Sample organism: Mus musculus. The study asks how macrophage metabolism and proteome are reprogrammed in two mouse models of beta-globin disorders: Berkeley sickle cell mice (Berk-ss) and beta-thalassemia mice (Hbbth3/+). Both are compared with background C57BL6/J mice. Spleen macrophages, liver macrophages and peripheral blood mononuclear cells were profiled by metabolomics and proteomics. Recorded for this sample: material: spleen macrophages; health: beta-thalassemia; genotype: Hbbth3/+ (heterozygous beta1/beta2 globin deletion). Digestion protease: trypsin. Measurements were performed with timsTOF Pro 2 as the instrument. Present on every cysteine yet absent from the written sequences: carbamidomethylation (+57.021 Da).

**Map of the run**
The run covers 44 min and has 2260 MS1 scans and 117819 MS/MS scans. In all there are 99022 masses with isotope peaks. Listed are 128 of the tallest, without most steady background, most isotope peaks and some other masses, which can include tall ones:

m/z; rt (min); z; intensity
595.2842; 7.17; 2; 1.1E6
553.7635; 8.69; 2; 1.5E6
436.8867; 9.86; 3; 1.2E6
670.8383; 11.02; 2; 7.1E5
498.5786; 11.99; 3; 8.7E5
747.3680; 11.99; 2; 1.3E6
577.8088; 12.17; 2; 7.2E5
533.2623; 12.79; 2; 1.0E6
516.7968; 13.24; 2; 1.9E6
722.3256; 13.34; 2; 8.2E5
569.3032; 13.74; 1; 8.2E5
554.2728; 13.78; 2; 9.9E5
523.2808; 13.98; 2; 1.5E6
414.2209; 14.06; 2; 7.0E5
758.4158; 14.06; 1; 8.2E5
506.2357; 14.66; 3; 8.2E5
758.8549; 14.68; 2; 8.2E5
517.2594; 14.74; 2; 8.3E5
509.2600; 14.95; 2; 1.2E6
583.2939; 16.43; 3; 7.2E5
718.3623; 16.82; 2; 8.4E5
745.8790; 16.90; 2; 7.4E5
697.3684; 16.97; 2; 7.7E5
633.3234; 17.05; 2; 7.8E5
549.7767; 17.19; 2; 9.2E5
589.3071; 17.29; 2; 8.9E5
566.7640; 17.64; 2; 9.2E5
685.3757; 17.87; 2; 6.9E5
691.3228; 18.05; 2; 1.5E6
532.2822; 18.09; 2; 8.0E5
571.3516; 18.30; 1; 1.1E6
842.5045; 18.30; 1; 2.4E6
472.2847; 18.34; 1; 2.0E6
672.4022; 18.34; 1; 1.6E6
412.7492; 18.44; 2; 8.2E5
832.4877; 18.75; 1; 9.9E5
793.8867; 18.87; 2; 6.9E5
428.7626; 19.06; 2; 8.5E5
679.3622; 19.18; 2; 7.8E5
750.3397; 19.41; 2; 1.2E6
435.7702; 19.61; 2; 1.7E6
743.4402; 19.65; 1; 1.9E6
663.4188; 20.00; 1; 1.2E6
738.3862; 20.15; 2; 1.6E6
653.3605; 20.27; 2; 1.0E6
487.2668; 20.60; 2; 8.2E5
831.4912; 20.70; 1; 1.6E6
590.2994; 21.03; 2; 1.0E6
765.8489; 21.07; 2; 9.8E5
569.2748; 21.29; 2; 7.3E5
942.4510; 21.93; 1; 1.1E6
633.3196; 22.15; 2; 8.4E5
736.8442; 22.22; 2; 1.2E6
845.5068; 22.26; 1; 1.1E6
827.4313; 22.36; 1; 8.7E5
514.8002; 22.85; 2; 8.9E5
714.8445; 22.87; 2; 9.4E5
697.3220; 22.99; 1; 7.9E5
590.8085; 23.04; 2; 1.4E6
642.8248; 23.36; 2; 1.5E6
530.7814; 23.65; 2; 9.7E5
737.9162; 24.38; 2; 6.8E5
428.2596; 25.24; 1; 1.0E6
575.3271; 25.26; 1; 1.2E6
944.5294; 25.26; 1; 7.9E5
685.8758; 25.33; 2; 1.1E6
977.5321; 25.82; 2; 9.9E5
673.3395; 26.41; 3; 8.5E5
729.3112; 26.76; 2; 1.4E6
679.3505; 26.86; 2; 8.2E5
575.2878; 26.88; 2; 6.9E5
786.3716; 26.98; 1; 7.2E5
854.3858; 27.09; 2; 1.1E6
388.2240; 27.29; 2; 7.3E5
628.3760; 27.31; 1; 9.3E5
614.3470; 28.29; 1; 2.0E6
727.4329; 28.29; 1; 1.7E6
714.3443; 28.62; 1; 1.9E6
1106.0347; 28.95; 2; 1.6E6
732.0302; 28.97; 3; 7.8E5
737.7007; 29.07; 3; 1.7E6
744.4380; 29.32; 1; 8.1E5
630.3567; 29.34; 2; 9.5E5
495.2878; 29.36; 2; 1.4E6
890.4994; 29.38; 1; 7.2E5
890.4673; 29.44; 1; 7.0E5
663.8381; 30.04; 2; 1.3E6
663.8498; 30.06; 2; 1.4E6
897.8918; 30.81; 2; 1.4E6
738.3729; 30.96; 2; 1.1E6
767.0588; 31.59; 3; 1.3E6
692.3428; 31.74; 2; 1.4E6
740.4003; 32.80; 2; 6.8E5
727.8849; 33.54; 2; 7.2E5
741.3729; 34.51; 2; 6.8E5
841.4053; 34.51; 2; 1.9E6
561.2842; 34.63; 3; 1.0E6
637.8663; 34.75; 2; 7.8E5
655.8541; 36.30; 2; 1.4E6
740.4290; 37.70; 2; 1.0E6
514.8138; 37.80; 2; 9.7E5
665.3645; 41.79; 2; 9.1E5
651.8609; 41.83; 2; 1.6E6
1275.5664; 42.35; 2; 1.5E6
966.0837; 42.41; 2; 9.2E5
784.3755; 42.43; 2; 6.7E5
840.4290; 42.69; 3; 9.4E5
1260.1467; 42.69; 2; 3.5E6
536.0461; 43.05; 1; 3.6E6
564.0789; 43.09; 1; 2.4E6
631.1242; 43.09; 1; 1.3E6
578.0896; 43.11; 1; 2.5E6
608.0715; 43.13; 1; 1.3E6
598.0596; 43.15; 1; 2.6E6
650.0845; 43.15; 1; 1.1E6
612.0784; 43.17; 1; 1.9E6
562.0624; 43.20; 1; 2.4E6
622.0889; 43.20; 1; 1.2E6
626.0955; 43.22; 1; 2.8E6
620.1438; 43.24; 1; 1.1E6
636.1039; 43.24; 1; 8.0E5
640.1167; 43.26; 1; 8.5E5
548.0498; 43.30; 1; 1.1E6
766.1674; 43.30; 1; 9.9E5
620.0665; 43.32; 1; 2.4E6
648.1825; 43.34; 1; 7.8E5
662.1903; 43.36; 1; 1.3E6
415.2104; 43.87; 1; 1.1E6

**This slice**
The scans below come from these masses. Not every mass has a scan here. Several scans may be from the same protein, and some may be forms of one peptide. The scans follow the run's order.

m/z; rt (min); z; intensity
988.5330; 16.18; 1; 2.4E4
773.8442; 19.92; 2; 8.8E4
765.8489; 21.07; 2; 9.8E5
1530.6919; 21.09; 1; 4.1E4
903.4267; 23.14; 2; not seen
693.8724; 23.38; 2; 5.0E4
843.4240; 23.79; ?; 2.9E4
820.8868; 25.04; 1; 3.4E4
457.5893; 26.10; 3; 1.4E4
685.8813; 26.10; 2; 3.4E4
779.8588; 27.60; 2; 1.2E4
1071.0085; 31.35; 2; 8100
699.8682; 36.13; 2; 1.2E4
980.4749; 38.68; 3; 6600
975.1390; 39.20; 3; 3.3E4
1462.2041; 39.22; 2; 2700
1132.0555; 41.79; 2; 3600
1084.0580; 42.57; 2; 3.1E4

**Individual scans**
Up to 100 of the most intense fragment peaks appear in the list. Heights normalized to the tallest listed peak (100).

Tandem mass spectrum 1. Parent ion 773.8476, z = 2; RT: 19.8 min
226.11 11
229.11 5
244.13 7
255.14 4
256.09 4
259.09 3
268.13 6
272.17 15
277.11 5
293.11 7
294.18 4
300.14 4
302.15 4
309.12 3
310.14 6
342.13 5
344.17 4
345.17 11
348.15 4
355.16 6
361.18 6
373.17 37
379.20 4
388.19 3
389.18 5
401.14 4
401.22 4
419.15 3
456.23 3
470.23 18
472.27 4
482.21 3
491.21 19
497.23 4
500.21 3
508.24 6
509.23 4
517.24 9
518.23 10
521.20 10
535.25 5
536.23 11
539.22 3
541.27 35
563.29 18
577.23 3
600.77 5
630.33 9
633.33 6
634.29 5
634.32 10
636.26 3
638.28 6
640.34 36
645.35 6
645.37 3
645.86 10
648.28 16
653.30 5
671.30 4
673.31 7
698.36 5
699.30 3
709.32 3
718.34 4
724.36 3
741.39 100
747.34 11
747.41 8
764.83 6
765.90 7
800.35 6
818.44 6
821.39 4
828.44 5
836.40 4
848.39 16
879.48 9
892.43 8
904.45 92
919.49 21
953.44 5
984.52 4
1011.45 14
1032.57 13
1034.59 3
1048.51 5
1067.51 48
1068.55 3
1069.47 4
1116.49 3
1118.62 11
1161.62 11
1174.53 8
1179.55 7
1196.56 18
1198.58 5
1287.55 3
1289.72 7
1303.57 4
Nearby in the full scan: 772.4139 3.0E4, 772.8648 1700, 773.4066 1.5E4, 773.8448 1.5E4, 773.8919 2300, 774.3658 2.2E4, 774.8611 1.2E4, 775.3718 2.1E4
Explained peaks: no assignments
First choice: no peptide assigned

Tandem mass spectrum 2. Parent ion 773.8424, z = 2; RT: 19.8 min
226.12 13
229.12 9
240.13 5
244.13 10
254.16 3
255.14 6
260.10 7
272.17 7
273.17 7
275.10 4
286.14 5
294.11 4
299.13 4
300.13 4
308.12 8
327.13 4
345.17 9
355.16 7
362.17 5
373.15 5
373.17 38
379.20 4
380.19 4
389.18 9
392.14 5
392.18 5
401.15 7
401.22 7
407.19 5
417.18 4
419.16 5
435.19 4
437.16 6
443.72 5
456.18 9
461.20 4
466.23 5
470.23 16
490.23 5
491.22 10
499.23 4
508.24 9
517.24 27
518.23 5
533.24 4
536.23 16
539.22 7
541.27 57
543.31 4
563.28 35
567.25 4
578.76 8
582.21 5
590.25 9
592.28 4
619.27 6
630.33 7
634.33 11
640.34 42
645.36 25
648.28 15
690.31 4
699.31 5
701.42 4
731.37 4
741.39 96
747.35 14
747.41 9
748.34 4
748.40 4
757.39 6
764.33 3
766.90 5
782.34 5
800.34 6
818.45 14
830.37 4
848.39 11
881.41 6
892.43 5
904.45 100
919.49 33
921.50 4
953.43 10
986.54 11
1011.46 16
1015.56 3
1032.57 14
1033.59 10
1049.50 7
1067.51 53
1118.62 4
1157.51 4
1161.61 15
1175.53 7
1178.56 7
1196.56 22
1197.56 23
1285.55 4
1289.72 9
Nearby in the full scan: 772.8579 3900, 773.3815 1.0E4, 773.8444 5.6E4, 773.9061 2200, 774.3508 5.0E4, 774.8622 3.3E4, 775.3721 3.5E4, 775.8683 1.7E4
Explained peaks: no assignments
First choice: unidentified

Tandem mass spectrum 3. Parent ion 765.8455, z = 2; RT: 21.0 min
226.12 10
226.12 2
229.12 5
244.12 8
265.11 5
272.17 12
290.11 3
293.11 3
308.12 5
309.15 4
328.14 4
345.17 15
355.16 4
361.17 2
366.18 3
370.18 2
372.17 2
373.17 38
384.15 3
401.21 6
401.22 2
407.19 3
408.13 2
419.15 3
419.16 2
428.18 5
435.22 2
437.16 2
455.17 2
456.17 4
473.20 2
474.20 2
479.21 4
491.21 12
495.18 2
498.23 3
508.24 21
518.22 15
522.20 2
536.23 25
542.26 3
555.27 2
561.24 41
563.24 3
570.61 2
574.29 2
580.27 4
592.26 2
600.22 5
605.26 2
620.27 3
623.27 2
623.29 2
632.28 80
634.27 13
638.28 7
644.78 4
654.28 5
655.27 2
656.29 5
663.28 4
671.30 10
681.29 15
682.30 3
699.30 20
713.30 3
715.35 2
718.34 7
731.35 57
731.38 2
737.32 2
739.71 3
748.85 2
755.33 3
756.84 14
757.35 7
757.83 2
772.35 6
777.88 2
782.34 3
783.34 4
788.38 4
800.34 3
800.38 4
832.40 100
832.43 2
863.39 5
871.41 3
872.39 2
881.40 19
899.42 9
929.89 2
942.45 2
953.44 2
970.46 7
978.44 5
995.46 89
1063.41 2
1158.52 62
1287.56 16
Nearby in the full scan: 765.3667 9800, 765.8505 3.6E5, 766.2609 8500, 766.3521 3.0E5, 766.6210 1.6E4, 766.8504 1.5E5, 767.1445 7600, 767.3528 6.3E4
Explained peaks: 272.17: y2, 561.24: y4, 632.28: y5, 731.35: y6, 366.18: y6^2, 832.40: y7, 995.46: y8, 498.23: y8^2, 1158.52: y9, 1287.56: y10, 373.17: b4, 536.23: b5, 699.30: b6, 800.34: b7, 899.42: b8, 970.46: b9, 226.12: b3-H2O, 355.16: b4-H2O, 518.22: b5-H2O, 681.29: b6-H2O, 782.34: b7-H2O, 881.40: b8-H2O, 345.17: a4, 508.24: a5, 671.30: a6, 772.35: a7, 942.45: a9, 756.84: p-H2O^2, 229.12: internal-VE, 428.18: internal-YYT, 479.21: internal-SVEY
First choice: GSVEYYTVACEPR
Reliability: 99%
From: Ear6 protein (Ear6, Q923L7)

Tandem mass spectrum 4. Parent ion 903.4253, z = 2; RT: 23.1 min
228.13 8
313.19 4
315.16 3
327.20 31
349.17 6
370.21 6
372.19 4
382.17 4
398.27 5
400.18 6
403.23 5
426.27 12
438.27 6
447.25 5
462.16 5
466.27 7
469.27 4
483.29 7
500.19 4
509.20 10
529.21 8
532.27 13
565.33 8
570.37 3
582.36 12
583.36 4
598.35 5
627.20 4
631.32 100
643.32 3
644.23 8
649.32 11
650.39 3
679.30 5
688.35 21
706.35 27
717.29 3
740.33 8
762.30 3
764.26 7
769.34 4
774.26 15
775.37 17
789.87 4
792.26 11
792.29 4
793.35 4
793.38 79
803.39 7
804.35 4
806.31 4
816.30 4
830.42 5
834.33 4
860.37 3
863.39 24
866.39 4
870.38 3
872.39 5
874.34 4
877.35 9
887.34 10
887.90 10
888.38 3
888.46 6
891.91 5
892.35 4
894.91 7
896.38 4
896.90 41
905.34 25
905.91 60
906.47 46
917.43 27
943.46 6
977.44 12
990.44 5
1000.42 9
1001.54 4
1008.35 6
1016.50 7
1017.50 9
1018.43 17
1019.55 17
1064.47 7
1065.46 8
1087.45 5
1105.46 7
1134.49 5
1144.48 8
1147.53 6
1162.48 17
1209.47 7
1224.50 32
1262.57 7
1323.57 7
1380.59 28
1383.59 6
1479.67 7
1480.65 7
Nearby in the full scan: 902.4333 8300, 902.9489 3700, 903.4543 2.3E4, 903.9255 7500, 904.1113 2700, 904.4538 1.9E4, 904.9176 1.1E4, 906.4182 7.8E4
Explained peaks: 349.17: y3, 509.20: y4, 679.30: y6, 863.39: y8, 977.44: y9, 1064.47: y10, 1224.50: y11, 1323.57: y12, 1380.59: y13, 1479.67: y14, 740.33: y14^2, 789.87: y15^2, 228.13: b2, 327.20: b3, 426.27: b4, 483.29: b5, 582.36: b6, 943.46: b9, 466.27: b5-NH3, 565.33: b6-NH3, 894.91: p-NH3^2, 313.19: internal-NVV, 370.21: internal-NVVG
First choice: INVVGVCSNPSGLCSDK
Reliability: 99%
From: Ear6 protein (Ear6, Q923L7)

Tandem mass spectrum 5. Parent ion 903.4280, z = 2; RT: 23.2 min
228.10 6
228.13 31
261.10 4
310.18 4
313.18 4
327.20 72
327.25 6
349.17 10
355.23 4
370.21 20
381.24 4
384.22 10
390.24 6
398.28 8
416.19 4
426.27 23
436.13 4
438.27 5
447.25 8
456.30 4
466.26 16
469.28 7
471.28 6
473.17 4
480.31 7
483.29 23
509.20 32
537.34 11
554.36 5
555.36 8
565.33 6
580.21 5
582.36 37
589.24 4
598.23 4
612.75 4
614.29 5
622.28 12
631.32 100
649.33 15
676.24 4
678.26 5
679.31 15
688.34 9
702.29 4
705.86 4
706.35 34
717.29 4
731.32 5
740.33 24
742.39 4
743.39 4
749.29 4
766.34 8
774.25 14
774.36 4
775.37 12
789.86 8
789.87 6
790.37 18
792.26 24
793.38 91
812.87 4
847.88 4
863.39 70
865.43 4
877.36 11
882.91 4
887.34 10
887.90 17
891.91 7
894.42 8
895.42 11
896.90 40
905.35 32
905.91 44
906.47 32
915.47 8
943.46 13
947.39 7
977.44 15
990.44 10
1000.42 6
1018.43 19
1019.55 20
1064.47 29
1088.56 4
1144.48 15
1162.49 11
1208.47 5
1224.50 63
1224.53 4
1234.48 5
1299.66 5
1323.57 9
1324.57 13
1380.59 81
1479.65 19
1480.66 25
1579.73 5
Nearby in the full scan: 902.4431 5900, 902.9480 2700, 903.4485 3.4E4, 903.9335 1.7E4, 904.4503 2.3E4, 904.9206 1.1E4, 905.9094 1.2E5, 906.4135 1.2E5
The same precursor as scan 4 and at about the same time. Recurring here: scan 4's y9, y10, y11, y12, y13, y14, y14^2 and y15^2.
Explained peaks: 349.17: y3, 509.20: y4, 622.28: y5, 679.31: y6, 766.34: y7, 863.39: y8, 977.44: y9, 1064.47: y10, 1224.50: y11, 612.75: y11^2, 1323.57: y12, 1380.59: y13, 1479.65: y14, 740.33: y14^2, 789.87: y15^2, 228.13: b2, 327.20: b3, 426.27: b4, 483.29: b5, 582.36: b6, 742.39: b7, 943.46: b9, 731.32: y14-H2O^2, 310.18: b3-NH3, 466.26: b5-NH3, 565.33: b6-NH3, 398.28: a4, 915.47: a9, 894.42: p-H2O^2, 370.21: internal-NVVG, 416.19: internal-VGVC, 1324.57: y12 13C, 1480.66: y14 13C
First choice: INVVGVCSNPSGLCSDK
Reliability: 99%
From: Ear6 protein (Ear6, Q923L7)

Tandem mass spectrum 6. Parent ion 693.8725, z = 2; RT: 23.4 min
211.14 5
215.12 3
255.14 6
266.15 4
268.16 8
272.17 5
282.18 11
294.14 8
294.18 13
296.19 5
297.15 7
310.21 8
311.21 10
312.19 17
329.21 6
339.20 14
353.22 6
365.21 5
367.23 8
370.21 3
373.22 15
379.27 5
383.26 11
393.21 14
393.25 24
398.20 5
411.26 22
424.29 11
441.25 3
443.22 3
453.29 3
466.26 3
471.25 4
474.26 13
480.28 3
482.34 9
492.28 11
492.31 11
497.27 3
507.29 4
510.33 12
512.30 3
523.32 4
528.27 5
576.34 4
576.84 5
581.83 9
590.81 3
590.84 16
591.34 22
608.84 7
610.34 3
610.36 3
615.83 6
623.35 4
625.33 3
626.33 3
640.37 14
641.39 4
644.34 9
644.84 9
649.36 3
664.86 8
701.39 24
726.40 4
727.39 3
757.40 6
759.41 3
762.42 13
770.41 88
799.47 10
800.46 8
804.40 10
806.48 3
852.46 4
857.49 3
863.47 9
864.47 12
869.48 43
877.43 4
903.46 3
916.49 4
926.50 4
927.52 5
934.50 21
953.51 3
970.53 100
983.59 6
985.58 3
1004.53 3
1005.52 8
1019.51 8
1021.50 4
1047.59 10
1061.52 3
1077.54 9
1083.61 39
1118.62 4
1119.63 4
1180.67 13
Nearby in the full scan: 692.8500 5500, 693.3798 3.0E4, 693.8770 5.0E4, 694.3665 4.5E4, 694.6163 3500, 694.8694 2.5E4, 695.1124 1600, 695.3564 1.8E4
Explained peaks: no assignments
First choice: no confident match

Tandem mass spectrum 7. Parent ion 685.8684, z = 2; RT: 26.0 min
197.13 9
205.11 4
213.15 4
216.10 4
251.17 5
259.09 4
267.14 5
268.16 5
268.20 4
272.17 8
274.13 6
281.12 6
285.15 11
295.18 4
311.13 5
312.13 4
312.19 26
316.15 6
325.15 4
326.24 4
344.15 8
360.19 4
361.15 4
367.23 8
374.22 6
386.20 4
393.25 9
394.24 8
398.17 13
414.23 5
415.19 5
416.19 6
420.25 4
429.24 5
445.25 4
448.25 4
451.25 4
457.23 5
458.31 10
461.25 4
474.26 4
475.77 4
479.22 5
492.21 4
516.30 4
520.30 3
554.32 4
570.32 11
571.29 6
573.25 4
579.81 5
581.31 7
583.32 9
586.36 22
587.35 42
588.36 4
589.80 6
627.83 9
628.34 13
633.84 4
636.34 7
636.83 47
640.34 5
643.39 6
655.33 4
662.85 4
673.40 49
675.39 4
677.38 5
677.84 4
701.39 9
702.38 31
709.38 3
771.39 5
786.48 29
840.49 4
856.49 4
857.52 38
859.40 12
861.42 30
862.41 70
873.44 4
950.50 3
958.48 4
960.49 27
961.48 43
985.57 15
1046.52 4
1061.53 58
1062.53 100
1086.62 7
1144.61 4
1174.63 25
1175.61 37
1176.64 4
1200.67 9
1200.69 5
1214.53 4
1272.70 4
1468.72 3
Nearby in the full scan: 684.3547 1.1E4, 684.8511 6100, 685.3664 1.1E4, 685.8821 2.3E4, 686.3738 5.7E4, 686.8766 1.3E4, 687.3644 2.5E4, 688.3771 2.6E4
Explained peaks: 272.17: y2, 474.26: y4, 587.35: y5, 701.39: y6, 861.42: y7, 960.49: y8, 1061.53: y9, 1174.63: y10, 636.34: y11^2, 197.13: b2, 457.23: y4-NH3, 570.32: y5-NH3, 627.83: y11-NH3^2, 393.25: b4-H2O, 677.38: p-NH3^2, 312.19: internal-PIT, 361.15: internal-TVC, 571.29: internal-PITVC
First choice: VPITVCNLTTPR
Reliability: 99%
From: Ear6 protein (Ear6, Q923L7)
Further peaks fit a co-eluting peptide: AVNTQALSGAGILR, charge 2, m/z 685.89; its peaks: 285.15: b3, 386.20: b4, 458.31: y4, 586.36: y6, 673.40: y7, 786.48: y8, 857.52: y9, 985.57: y10, 1086.62: y11, 1200.67: y12

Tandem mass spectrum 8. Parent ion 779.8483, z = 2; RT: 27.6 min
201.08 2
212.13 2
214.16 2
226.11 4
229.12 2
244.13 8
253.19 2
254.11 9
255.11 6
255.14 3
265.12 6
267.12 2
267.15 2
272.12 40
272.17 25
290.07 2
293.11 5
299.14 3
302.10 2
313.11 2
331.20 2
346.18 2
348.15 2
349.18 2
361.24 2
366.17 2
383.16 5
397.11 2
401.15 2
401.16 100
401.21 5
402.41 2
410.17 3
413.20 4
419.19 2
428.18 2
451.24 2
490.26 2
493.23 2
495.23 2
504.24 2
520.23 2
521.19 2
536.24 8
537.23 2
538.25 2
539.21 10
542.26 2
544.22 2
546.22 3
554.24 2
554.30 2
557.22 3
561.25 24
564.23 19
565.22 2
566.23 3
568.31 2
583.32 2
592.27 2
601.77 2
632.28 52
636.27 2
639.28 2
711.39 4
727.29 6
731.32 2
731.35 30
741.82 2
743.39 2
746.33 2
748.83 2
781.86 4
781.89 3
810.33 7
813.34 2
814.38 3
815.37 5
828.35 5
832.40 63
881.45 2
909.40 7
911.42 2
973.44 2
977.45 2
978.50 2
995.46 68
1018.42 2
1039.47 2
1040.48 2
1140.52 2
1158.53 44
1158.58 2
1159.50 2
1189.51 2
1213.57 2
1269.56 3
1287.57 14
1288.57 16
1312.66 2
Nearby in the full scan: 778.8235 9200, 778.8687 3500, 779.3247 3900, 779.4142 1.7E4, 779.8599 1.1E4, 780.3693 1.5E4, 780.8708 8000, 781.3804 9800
Relative to scan 3, the neutral mass is about 28.01 Da heavier. The peaks in common include that scan's y4, y5, y6, y6^2, y7, y8, y9 and y10. Moved by the same mass: scan 3's b5 to 564.23, b6 to 727.29, b7 to 828.35.
Explained peaks: 272.17: y2, 401.21: y3, 561.25: y4, 632.28: y5, 731.35: y6, 366.17: y6^2, 832.40: y7, 995.46: y8, 1158.53: y9, 1287.57: y10, 272.12: b3, 401.16: b4, 564.23: b5, 727.29: b6, 828.35: b7, 544.22: y4-NH3, 814.38: y7-H2O, 815.37: y7-NH3, 977.45: y8-H2O, 1140.52: y9-H2O, 1269.56: y10-H2O, 254.11: b3-H2O, 383.16: b4-H2O, 546.22: b5-H2O, 810.33: b7-H2O, 909.40: b8-H2O, 244.13: a3, 536.24: a5, 265.12: internal-YT, 410.17: internal-YYT-H2O, 428.18: internal-YYT, 557.22: internal-EYYT, 1288.57: y10 13C
First choice: [+27.9949]-GSVEYYTVACEPR
Reliability: 85%
From: Ear6 protein (Ear6, Q923L7)

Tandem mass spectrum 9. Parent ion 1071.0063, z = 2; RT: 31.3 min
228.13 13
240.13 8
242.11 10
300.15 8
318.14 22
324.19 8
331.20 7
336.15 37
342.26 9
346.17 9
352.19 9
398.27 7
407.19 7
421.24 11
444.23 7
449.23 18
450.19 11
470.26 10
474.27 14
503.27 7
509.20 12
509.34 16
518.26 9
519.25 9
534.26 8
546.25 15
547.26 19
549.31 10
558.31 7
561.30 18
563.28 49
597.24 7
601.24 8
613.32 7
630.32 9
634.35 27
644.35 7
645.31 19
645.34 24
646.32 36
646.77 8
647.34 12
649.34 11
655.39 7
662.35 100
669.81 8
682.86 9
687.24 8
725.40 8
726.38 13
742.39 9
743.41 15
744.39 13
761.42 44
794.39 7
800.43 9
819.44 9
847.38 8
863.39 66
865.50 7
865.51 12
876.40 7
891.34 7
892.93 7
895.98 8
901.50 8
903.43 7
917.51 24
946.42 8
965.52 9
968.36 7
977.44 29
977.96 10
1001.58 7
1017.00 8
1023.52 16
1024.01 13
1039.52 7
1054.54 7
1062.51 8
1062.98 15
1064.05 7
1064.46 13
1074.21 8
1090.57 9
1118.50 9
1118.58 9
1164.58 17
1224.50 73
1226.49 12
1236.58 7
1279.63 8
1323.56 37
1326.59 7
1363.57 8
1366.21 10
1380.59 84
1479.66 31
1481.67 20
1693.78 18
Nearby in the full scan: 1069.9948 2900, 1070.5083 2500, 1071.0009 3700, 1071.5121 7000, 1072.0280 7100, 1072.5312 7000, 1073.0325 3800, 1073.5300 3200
Against scan 5, the neutral mass is about 335.16 Da heavier. Recurring here: that scan's y4, y8, y9, y10, y11, y12, y13 and y14. Shifted by that mass: scan 5's b2 to 563.28 (b5 here), b3 to 662.35 (b6 here), b4 to 761.42 (b7 here), b6 to 917.51 (b9 here).
Explained peaks: 509.20: y4, 863.39: y8, 977.44: y9, 1064.46: y10, 1224.50: y11, 1323.56: y12, 1380.59: y13, 1479.66: y14, 903.43: y17^2, 336.15: b3, 449.23: b4, 563.28: b5, 662.35: b6, 761.42: b7, 917.51: b9, 1164.58: b11, 1363.57: y13-NH3, 318.14: b3-H2O, 546.25: b5-NH3, 644.35: b6-H2O, 645.31: b6-NH3, 743.41: b7-H2O, 744.39: b7-NH3, 800.43: b8-H2O, 634.35: a6, 1062.51: p-NH3^2, 228.13: internal-IN, 242.11: internal-PSG, 474.27: internal-FINV
First choice: TSFINVVGVCSNPSGLCSDK
Reliability: 99%
From: Ear6 protein (Ear6, Q923L7)

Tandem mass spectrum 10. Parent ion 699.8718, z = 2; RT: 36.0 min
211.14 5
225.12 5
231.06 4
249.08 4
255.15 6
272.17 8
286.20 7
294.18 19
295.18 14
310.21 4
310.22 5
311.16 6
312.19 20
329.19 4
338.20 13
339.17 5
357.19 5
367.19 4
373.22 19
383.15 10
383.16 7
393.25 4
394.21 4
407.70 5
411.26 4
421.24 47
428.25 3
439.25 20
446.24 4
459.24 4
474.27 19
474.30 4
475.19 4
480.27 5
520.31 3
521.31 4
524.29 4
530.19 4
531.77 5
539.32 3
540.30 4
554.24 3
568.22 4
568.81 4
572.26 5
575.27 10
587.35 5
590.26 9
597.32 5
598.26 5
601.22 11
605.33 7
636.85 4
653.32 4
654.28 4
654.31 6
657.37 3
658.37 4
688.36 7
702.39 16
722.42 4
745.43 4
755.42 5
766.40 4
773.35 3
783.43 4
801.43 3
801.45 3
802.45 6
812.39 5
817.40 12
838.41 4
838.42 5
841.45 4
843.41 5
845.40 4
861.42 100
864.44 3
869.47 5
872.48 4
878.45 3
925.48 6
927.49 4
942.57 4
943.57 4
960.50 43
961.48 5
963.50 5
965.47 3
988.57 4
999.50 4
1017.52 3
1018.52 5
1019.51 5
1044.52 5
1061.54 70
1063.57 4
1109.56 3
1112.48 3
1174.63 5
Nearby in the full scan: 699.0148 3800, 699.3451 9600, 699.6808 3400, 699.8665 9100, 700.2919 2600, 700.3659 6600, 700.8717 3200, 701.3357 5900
Against scan 7, this peptide measures about 28.01 Da heavier. Shared peaks include that scan's y2, y4, y5, y7, y8, y9 and y10.
Explained peaks: 272.17: y2, 373.22: y3, 474.27: y4, 587.35: y5, 861.42: y7, 960.50: y8, 1061.54: y9, 1174.63: y10, 338.20: b3, 439.25: b4, 812.39: b7, 925.48: b8, 255.15: y2-NH3, 843.41: y7-H2O, 1044.52: y9-NH3, 421.24: b4-H2O, 520.31: b5-H2O, 1109.56: b10-H2O, 310.22: a3, 411.26: a4, 211.14: internal-PI, 312.19: internal-PIT
First choice: [+27.9949]-VPITVCNLTTPR
Reliability: 90%
From: Ear6 protein (Ear6, Q923L7)

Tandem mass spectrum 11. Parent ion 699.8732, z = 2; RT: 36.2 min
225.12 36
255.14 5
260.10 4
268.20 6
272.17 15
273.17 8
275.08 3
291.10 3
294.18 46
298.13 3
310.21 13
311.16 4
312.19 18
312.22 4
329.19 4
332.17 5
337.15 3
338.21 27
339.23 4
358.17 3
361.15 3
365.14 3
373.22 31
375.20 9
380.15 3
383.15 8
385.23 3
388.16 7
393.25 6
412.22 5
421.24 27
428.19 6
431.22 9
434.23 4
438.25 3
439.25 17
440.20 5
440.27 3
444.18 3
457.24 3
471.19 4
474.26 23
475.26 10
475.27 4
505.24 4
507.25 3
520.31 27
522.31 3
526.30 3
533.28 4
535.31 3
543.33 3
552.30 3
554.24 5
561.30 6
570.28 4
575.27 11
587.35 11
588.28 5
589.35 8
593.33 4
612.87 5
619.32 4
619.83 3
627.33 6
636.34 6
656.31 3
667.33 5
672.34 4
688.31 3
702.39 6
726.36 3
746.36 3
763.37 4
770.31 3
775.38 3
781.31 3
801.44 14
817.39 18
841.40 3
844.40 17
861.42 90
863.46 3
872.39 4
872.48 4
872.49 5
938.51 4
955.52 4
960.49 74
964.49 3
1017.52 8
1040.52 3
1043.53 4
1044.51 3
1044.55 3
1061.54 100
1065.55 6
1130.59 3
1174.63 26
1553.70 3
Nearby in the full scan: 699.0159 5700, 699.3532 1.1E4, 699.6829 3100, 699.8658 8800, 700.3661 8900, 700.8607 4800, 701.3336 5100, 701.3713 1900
The same precursor as scan 10 and at about the same time. Recurring here: scan 10's y2, y3, y4, y5, y7, y8, y9 and y10.
Explained peaks: 272.17: y2, 373.22: y3, 474.26: y4, 587.35: y5, 861.42: y7, 431.22: y7^2, 960.49: y8, 1061.54: y9, 1174.63: y10, 636.34: y11^2, 225.12: b2, 338.21: b3, 439.25: b4, 255.14: y2-NH3, 457.24: y4-NH3, 844.40: y7-NH3, 1043.53: y9-H2O, 1044.51: y9-NH3, 627.33: y11-H2O^2, 421.24: b4-H2O, 520.31: b5-H2O, 310.21: a3, 260.10: internal-VC, 275.08: internal-CN, 361.15: internal-TVC, 388.16: internal-CNL
First choice: [+27.9949]-VPITVCNLTTPR
Reliability: 90%
From: Ear6 protein (Ear6, Q923L7)

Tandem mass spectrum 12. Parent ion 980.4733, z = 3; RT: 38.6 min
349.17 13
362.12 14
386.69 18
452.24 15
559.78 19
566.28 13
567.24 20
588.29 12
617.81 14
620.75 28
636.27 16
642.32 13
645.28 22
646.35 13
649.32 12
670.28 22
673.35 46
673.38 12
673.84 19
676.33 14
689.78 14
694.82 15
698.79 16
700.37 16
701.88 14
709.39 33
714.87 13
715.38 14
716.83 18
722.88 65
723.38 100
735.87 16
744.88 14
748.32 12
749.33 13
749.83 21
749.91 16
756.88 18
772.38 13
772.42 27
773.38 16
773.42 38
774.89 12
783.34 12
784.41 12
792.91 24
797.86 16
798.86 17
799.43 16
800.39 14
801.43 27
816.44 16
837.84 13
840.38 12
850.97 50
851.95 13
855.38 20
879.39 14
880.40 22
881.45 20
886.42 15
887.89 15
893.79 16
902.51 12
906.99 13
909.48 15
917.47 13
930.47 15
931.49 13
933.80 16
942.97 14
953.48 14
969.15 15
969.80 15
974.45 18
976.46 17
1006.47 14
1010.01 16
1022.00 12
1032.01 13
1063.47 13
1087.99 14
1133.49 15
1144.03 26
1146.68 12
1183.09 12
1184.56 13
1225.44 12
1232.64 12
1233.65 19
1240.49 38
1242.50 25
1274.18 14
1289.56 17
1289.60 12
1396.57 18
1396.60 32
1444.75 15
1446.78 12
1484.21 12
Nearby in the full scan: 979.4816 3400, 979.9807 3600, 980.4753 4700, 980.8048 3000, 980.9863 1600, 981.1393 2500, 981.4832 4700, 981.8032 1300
Explained peaks: no assignments
First choice: no confident match

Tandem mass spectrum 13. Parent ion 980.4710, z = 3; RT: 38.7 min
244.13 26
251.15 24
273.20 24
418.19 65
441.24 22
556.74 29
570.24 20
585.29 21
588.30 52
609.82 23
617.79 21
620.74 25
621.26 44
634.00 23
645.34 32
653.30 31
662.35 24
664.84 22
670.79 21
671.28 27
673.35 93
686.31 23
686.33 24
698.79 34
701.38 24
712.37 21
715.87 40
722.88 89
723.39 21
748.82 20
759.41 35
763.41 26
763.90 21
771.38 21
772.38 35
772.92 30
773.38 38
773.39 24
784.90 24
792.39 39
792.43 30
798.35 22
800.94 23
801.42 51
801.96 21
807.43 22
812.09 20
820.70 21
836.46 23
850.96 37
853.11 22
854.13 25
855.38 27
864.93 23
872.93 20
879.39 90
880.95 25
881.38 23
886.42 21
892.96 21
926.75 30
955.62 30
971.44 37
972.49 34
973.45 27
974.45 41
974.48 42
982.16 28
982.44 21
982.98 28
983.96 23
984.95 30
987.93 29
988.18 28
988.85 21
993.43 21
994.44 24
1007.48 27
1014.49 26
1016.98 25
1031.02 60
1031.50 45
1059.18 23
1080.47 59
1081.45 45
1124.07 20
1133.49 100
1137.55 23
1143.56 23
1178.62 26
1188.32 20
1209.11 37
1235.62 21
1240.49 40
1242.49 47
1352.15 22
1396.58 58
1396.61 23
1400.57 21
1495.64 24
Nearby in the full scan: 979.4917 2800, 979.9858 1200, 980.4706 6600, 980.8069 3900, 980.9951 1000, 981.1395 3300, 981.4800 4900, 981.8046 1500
Explained peaks: 879.39: y8, 993.43: y9, 1080.47: y10, 1240.49: y11, 620.74: y11^2, 1396.58: y13, 698.79: y13^2, 1495.64: y14, 984.95: y18^2, 673.35: b12^2, 722.88: b13^2, 800.94: b15^2, 1031.02: b19^2, 244.13: y2-H2O, 664.84: b12-NH3^2, 763.41: b14-H2O^2, 763.90: b14-NH3^2, 792.43: b15-NH3^2, 974.48: p-H2O^3, 994.44: y9 13C
First choice: GLNTFLHTSFINVVGVCSNP[+15.9949]SGLCSDK
Reliability: 25%
From: Ear6 protein (Ear6, Q923L7), if the peptide is right

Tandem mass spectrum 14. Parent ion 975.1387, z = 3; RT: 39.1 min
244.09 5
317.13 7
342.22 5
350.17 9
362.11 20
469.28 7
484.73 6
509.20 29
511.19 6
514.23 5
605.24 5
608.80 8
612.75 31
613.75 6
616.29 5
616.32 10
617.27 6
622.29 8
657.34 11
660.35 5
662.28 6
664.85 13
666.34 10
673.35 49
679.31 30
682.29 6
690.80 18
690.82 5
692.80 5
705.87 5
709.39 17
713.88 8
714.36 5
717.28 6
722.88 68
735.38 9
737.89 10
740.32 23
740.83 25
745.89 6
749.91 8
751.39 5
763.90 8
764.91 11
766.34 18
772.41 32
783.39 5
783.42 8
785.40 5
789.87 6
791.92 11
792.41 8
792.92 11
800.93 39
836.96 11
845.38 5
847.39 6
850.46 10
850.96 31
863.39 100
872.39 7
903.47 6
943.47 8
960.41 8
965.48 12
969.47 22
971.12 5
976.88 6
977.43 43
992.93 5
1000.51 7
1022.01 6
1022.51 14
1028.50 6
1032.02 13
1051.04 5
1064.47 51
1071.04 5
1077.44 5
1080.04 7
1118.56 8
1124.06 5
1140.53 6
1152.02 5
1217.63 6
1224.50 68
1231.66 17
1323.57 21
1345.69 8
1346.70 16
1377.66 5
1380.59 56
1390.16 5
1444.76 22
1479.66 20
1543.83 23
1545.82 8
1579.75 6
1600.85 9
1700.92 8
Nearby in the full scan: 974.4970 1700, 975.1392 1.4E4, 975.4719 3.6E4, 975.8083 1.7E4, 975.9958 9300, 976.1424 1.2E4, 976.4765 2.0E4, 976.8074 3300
Against scan 9, the neutral mass is about 782.40 Da heavier. Recurring here: that scan's y4, y8, y9, y10, y11, y12, y13 and y14. Moved by the same mass: that scan's b3 to 1118.56 (b10 here), b4 to 1231.66 (b11 here), b5 to 1345.69 (b12 here), b6 to 1444.76 (b13 here), b7 to 1543.83 (b14 here).
Explained peaks: 509.20: y4, 622.29: y5, 679.31: y6, 766.34: y7, 863.39: y8, 977.43: y9, 1064.47: y10, 1224.50: y11, 612.75: y11^2, 1323.57: y12, 662.28: y12^2, 1380.59: y13, 690.80: y13^2, 1479.66: y14, 740.32: y14^2, 789.87: y15^2, 783.42: b7, 1118.56: b10, 1231.66: b11, 616.32: b11^2, 1345.69: b12, 673.35: b12^2, 1444.76: b13, 722.88: b13^2, 1543.83: b14, 772.41: b14^2, 1600.85: b15, 800.93: b15^2, 850.46: b16^2, 845.38: y8-H2O, 960.41: y9-NH3, 682.29: y13-NH3^2, 664.85: b12-NH3^2, 713.88: b13-H2O^2, 714.36: b13-NH3^2, 763.90: b14-NH3^2, 791.92: b15-H2O^2, 792.41: b15-NH3^2, 965.48: b18-NH3^2, 1022.01: b19-H2O^2, 1022.51: b19-NH3^2, 1071.04: b20-NH3^2, 969.47: p-NH3^3, 317.13: internal-GVC
First choice: GLNTFLHTSFINVVGVCSNPSGLCSDK
Reliability: 99%
From: Ear6 protein (Ear6, Q923L7)

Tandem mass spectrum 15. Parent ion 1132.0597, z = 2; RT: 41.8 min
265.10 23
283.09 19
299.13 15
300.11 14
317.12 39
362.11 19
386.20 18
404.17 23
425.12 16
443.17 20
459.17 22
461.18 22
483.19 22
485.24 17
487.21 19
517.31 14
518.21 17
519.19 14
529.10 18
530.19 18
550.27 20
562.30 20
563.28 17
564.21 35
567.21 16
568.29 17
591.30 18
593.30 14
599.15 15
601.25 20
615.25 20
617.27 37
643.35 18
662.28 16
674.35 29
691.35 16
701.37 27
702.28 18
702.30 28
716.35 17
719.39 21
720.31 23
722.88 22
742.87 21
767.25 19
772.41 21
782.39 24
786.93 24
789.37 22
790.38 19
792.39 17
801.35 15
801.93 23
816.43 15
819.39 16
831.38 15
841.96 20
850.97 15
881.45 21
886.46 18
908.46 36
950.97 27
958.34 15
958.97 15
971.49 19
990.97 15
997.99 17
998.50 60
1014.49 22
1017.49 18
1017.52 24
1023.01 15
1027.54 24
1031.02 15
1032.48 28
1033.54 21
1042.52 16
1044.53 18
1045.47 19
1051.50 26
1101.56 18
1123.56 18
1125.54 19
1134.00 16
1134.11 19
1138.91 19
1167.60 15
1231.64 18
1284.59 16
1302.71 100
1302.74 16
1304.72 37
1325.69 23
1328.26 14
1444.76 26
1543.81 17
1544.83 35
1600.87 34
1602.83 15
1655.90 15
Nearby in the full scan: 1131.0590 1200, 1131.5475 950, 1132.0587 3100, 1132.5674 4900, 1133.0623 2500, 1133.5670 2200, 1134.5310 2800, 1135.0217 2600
Relative to scan 14, the neutral mass is about 660.29 Da lighter. The peaks in common include scan 14's b11, b13, b13^2, b14, b14^2 and b15. Shifted by that mass: scan 14's y10 to 404.17 (y4 here), y11 to 564.21 (y5 here), y13 to 720.31 (y7 here).
Explained peaks: 404.17: y4, 564.21: y5, 720.31: y7, 1032.48: y10, 386.20: b4, 971.49: b9, 1231.64: b11, 1444.76: b13, 722.88: b13^2, 1543.81: b14, 772.41: b14^2, 1600.87: b15, 1031.02: b19^2, 299.13: y3-H2O, 702.28: y7-H2O, 801.35: y8-H2O, 1101.56: b10-NH3, 841.96: b16-NH3^2, 1123.56: p-NH3^2
First choice: GLNTFLHTSFINVVGVCSNPS
Reliability: 70%
From: Ear6 protein (Ear6, Q923L7), if the peptide is right

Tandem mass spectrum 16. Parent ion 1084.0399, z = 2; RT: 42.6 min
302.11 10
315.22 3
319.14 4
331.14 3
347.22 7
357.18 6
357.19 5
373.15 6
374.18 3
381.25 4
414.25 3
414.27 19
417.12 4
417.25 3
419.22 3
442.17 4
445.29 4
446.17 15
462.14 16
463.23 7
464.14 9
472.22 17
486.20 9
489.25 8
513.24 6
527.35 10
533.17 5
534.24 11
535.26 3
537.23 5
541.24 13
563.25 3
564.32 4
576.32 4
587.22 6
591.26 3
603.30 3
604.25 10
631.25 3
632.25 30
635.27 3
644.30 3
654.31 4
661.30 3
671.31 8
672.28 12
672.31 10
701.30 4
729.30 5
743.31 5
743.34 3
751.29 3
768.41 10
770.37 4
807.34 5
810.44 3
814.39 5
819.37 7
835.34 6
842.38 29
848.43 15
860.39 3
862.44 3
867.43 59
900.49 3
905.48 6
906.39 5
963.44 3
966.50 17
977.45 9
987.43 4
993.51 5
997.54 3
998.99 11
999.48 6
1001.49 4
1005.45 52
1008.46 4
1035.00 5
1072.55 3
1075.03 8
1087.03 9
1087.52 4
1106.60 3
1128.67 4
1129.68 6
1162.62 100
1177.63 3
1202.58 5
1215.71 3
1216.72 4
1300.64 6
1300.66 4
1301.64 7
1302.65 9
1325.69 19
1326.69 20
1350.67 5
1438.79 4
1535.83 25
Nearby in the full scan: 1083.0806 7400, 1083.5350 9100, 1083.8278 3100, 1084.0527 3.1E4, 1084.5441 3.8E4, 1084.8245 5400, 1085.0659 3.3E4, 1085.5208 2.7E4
Explained peaks: 671.31: y6, 770.37: y7, 867.43: y8, 966.50: y9, 1162.62: y11, 1325.69: y12, 1438.79: y13, 1535.83: y14, 768.41: y14^2, 848.43: y15^2, 998.99: y17^2, 357.19: b3, 472.22: b4, 632.25: b5, 729.30: b6, 842.38: b7, 1005.45: b8, 1300.64: b11, 1001.49: b18^2, 987.43: b8-H2O, 604.25: a5, 814.39: a7, 977.45: a8, 1075.03: p-H2O^2, 373.15: internal-AWD, 462.14: internal-WDC, 486.20: internal-DCPI, 534.24: internal-CPIY, 1301.64: b11 13C, 1302.65: b11 13C2, 1326.69: y12 13C
First choice: VAWDCPIYPVVPVHLDGT[-18.0106]F
Reliability: 45%
Runners-up: VAWDCPIYPVVPVHLD[-18.0106]GTF [40%]
The fragments leave the site open.
From: Ear6 protein (Ear6, Q923L7)

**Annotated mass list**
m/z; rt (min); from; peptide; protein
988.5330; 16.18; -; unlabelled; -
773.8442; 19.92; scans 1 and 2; unlabelled; -
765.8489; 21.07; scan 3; GSVEYYTVACEPR; Ear6
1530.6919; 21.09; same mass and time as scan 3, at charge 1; GSVEYYTVACEPR; Ear6
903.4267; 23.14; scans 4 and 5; INVVGVCSNPSGLCSDK; Ear6
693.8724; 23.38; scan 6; unlabelled; -
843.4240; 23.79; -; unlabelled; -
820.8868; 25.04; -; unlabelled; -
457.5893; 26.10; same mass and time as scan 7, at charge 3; VPITVCNLTTPR; Ear6
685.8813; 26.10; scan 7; VPITVCNLTTPR; Ear6
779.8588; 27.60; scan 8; [+27.9949]-GSVEYYTVACEPR; Ear6
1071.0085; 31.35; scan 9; TSFINVVGVCSNPSGLCSDK; Ear6
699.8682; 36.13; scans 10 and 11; [+27.9949]-VPITVCNLTTPR; Ear6
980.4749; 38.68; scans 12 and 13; GLNTFLHTSFINVVGVCSNP[+15.9949]SGLCSDK (only a guess); Ear6, if the peptide is right
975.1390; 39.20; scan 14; GLNTFLHTSFINVVGVCSNPSGLCSDK; Ear6
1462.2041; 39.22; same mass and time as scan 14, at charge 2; GLNTFLHTSFINVVGVCSNPSGLCSDK; Ear6
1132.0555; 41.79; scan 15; GLNTFLHTSFINVVGVCSNPS (uncertain); Ear6, if the peptide is right
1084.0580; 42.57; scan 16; VAWDCPIYPVVPVHLDGT[-18.0106]F (site uncertain); Ear6

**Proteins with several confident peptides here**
- Scans 3, 4, 5, 7, 8, 9, 10, 11, 14 and 16: 6 peptides of Ear6 protein (Ear6, Q923L7). These scans cover residues 63-89, 101-112 and 124-155 of its 155 residues. Scans 13 and 15 may belong here too.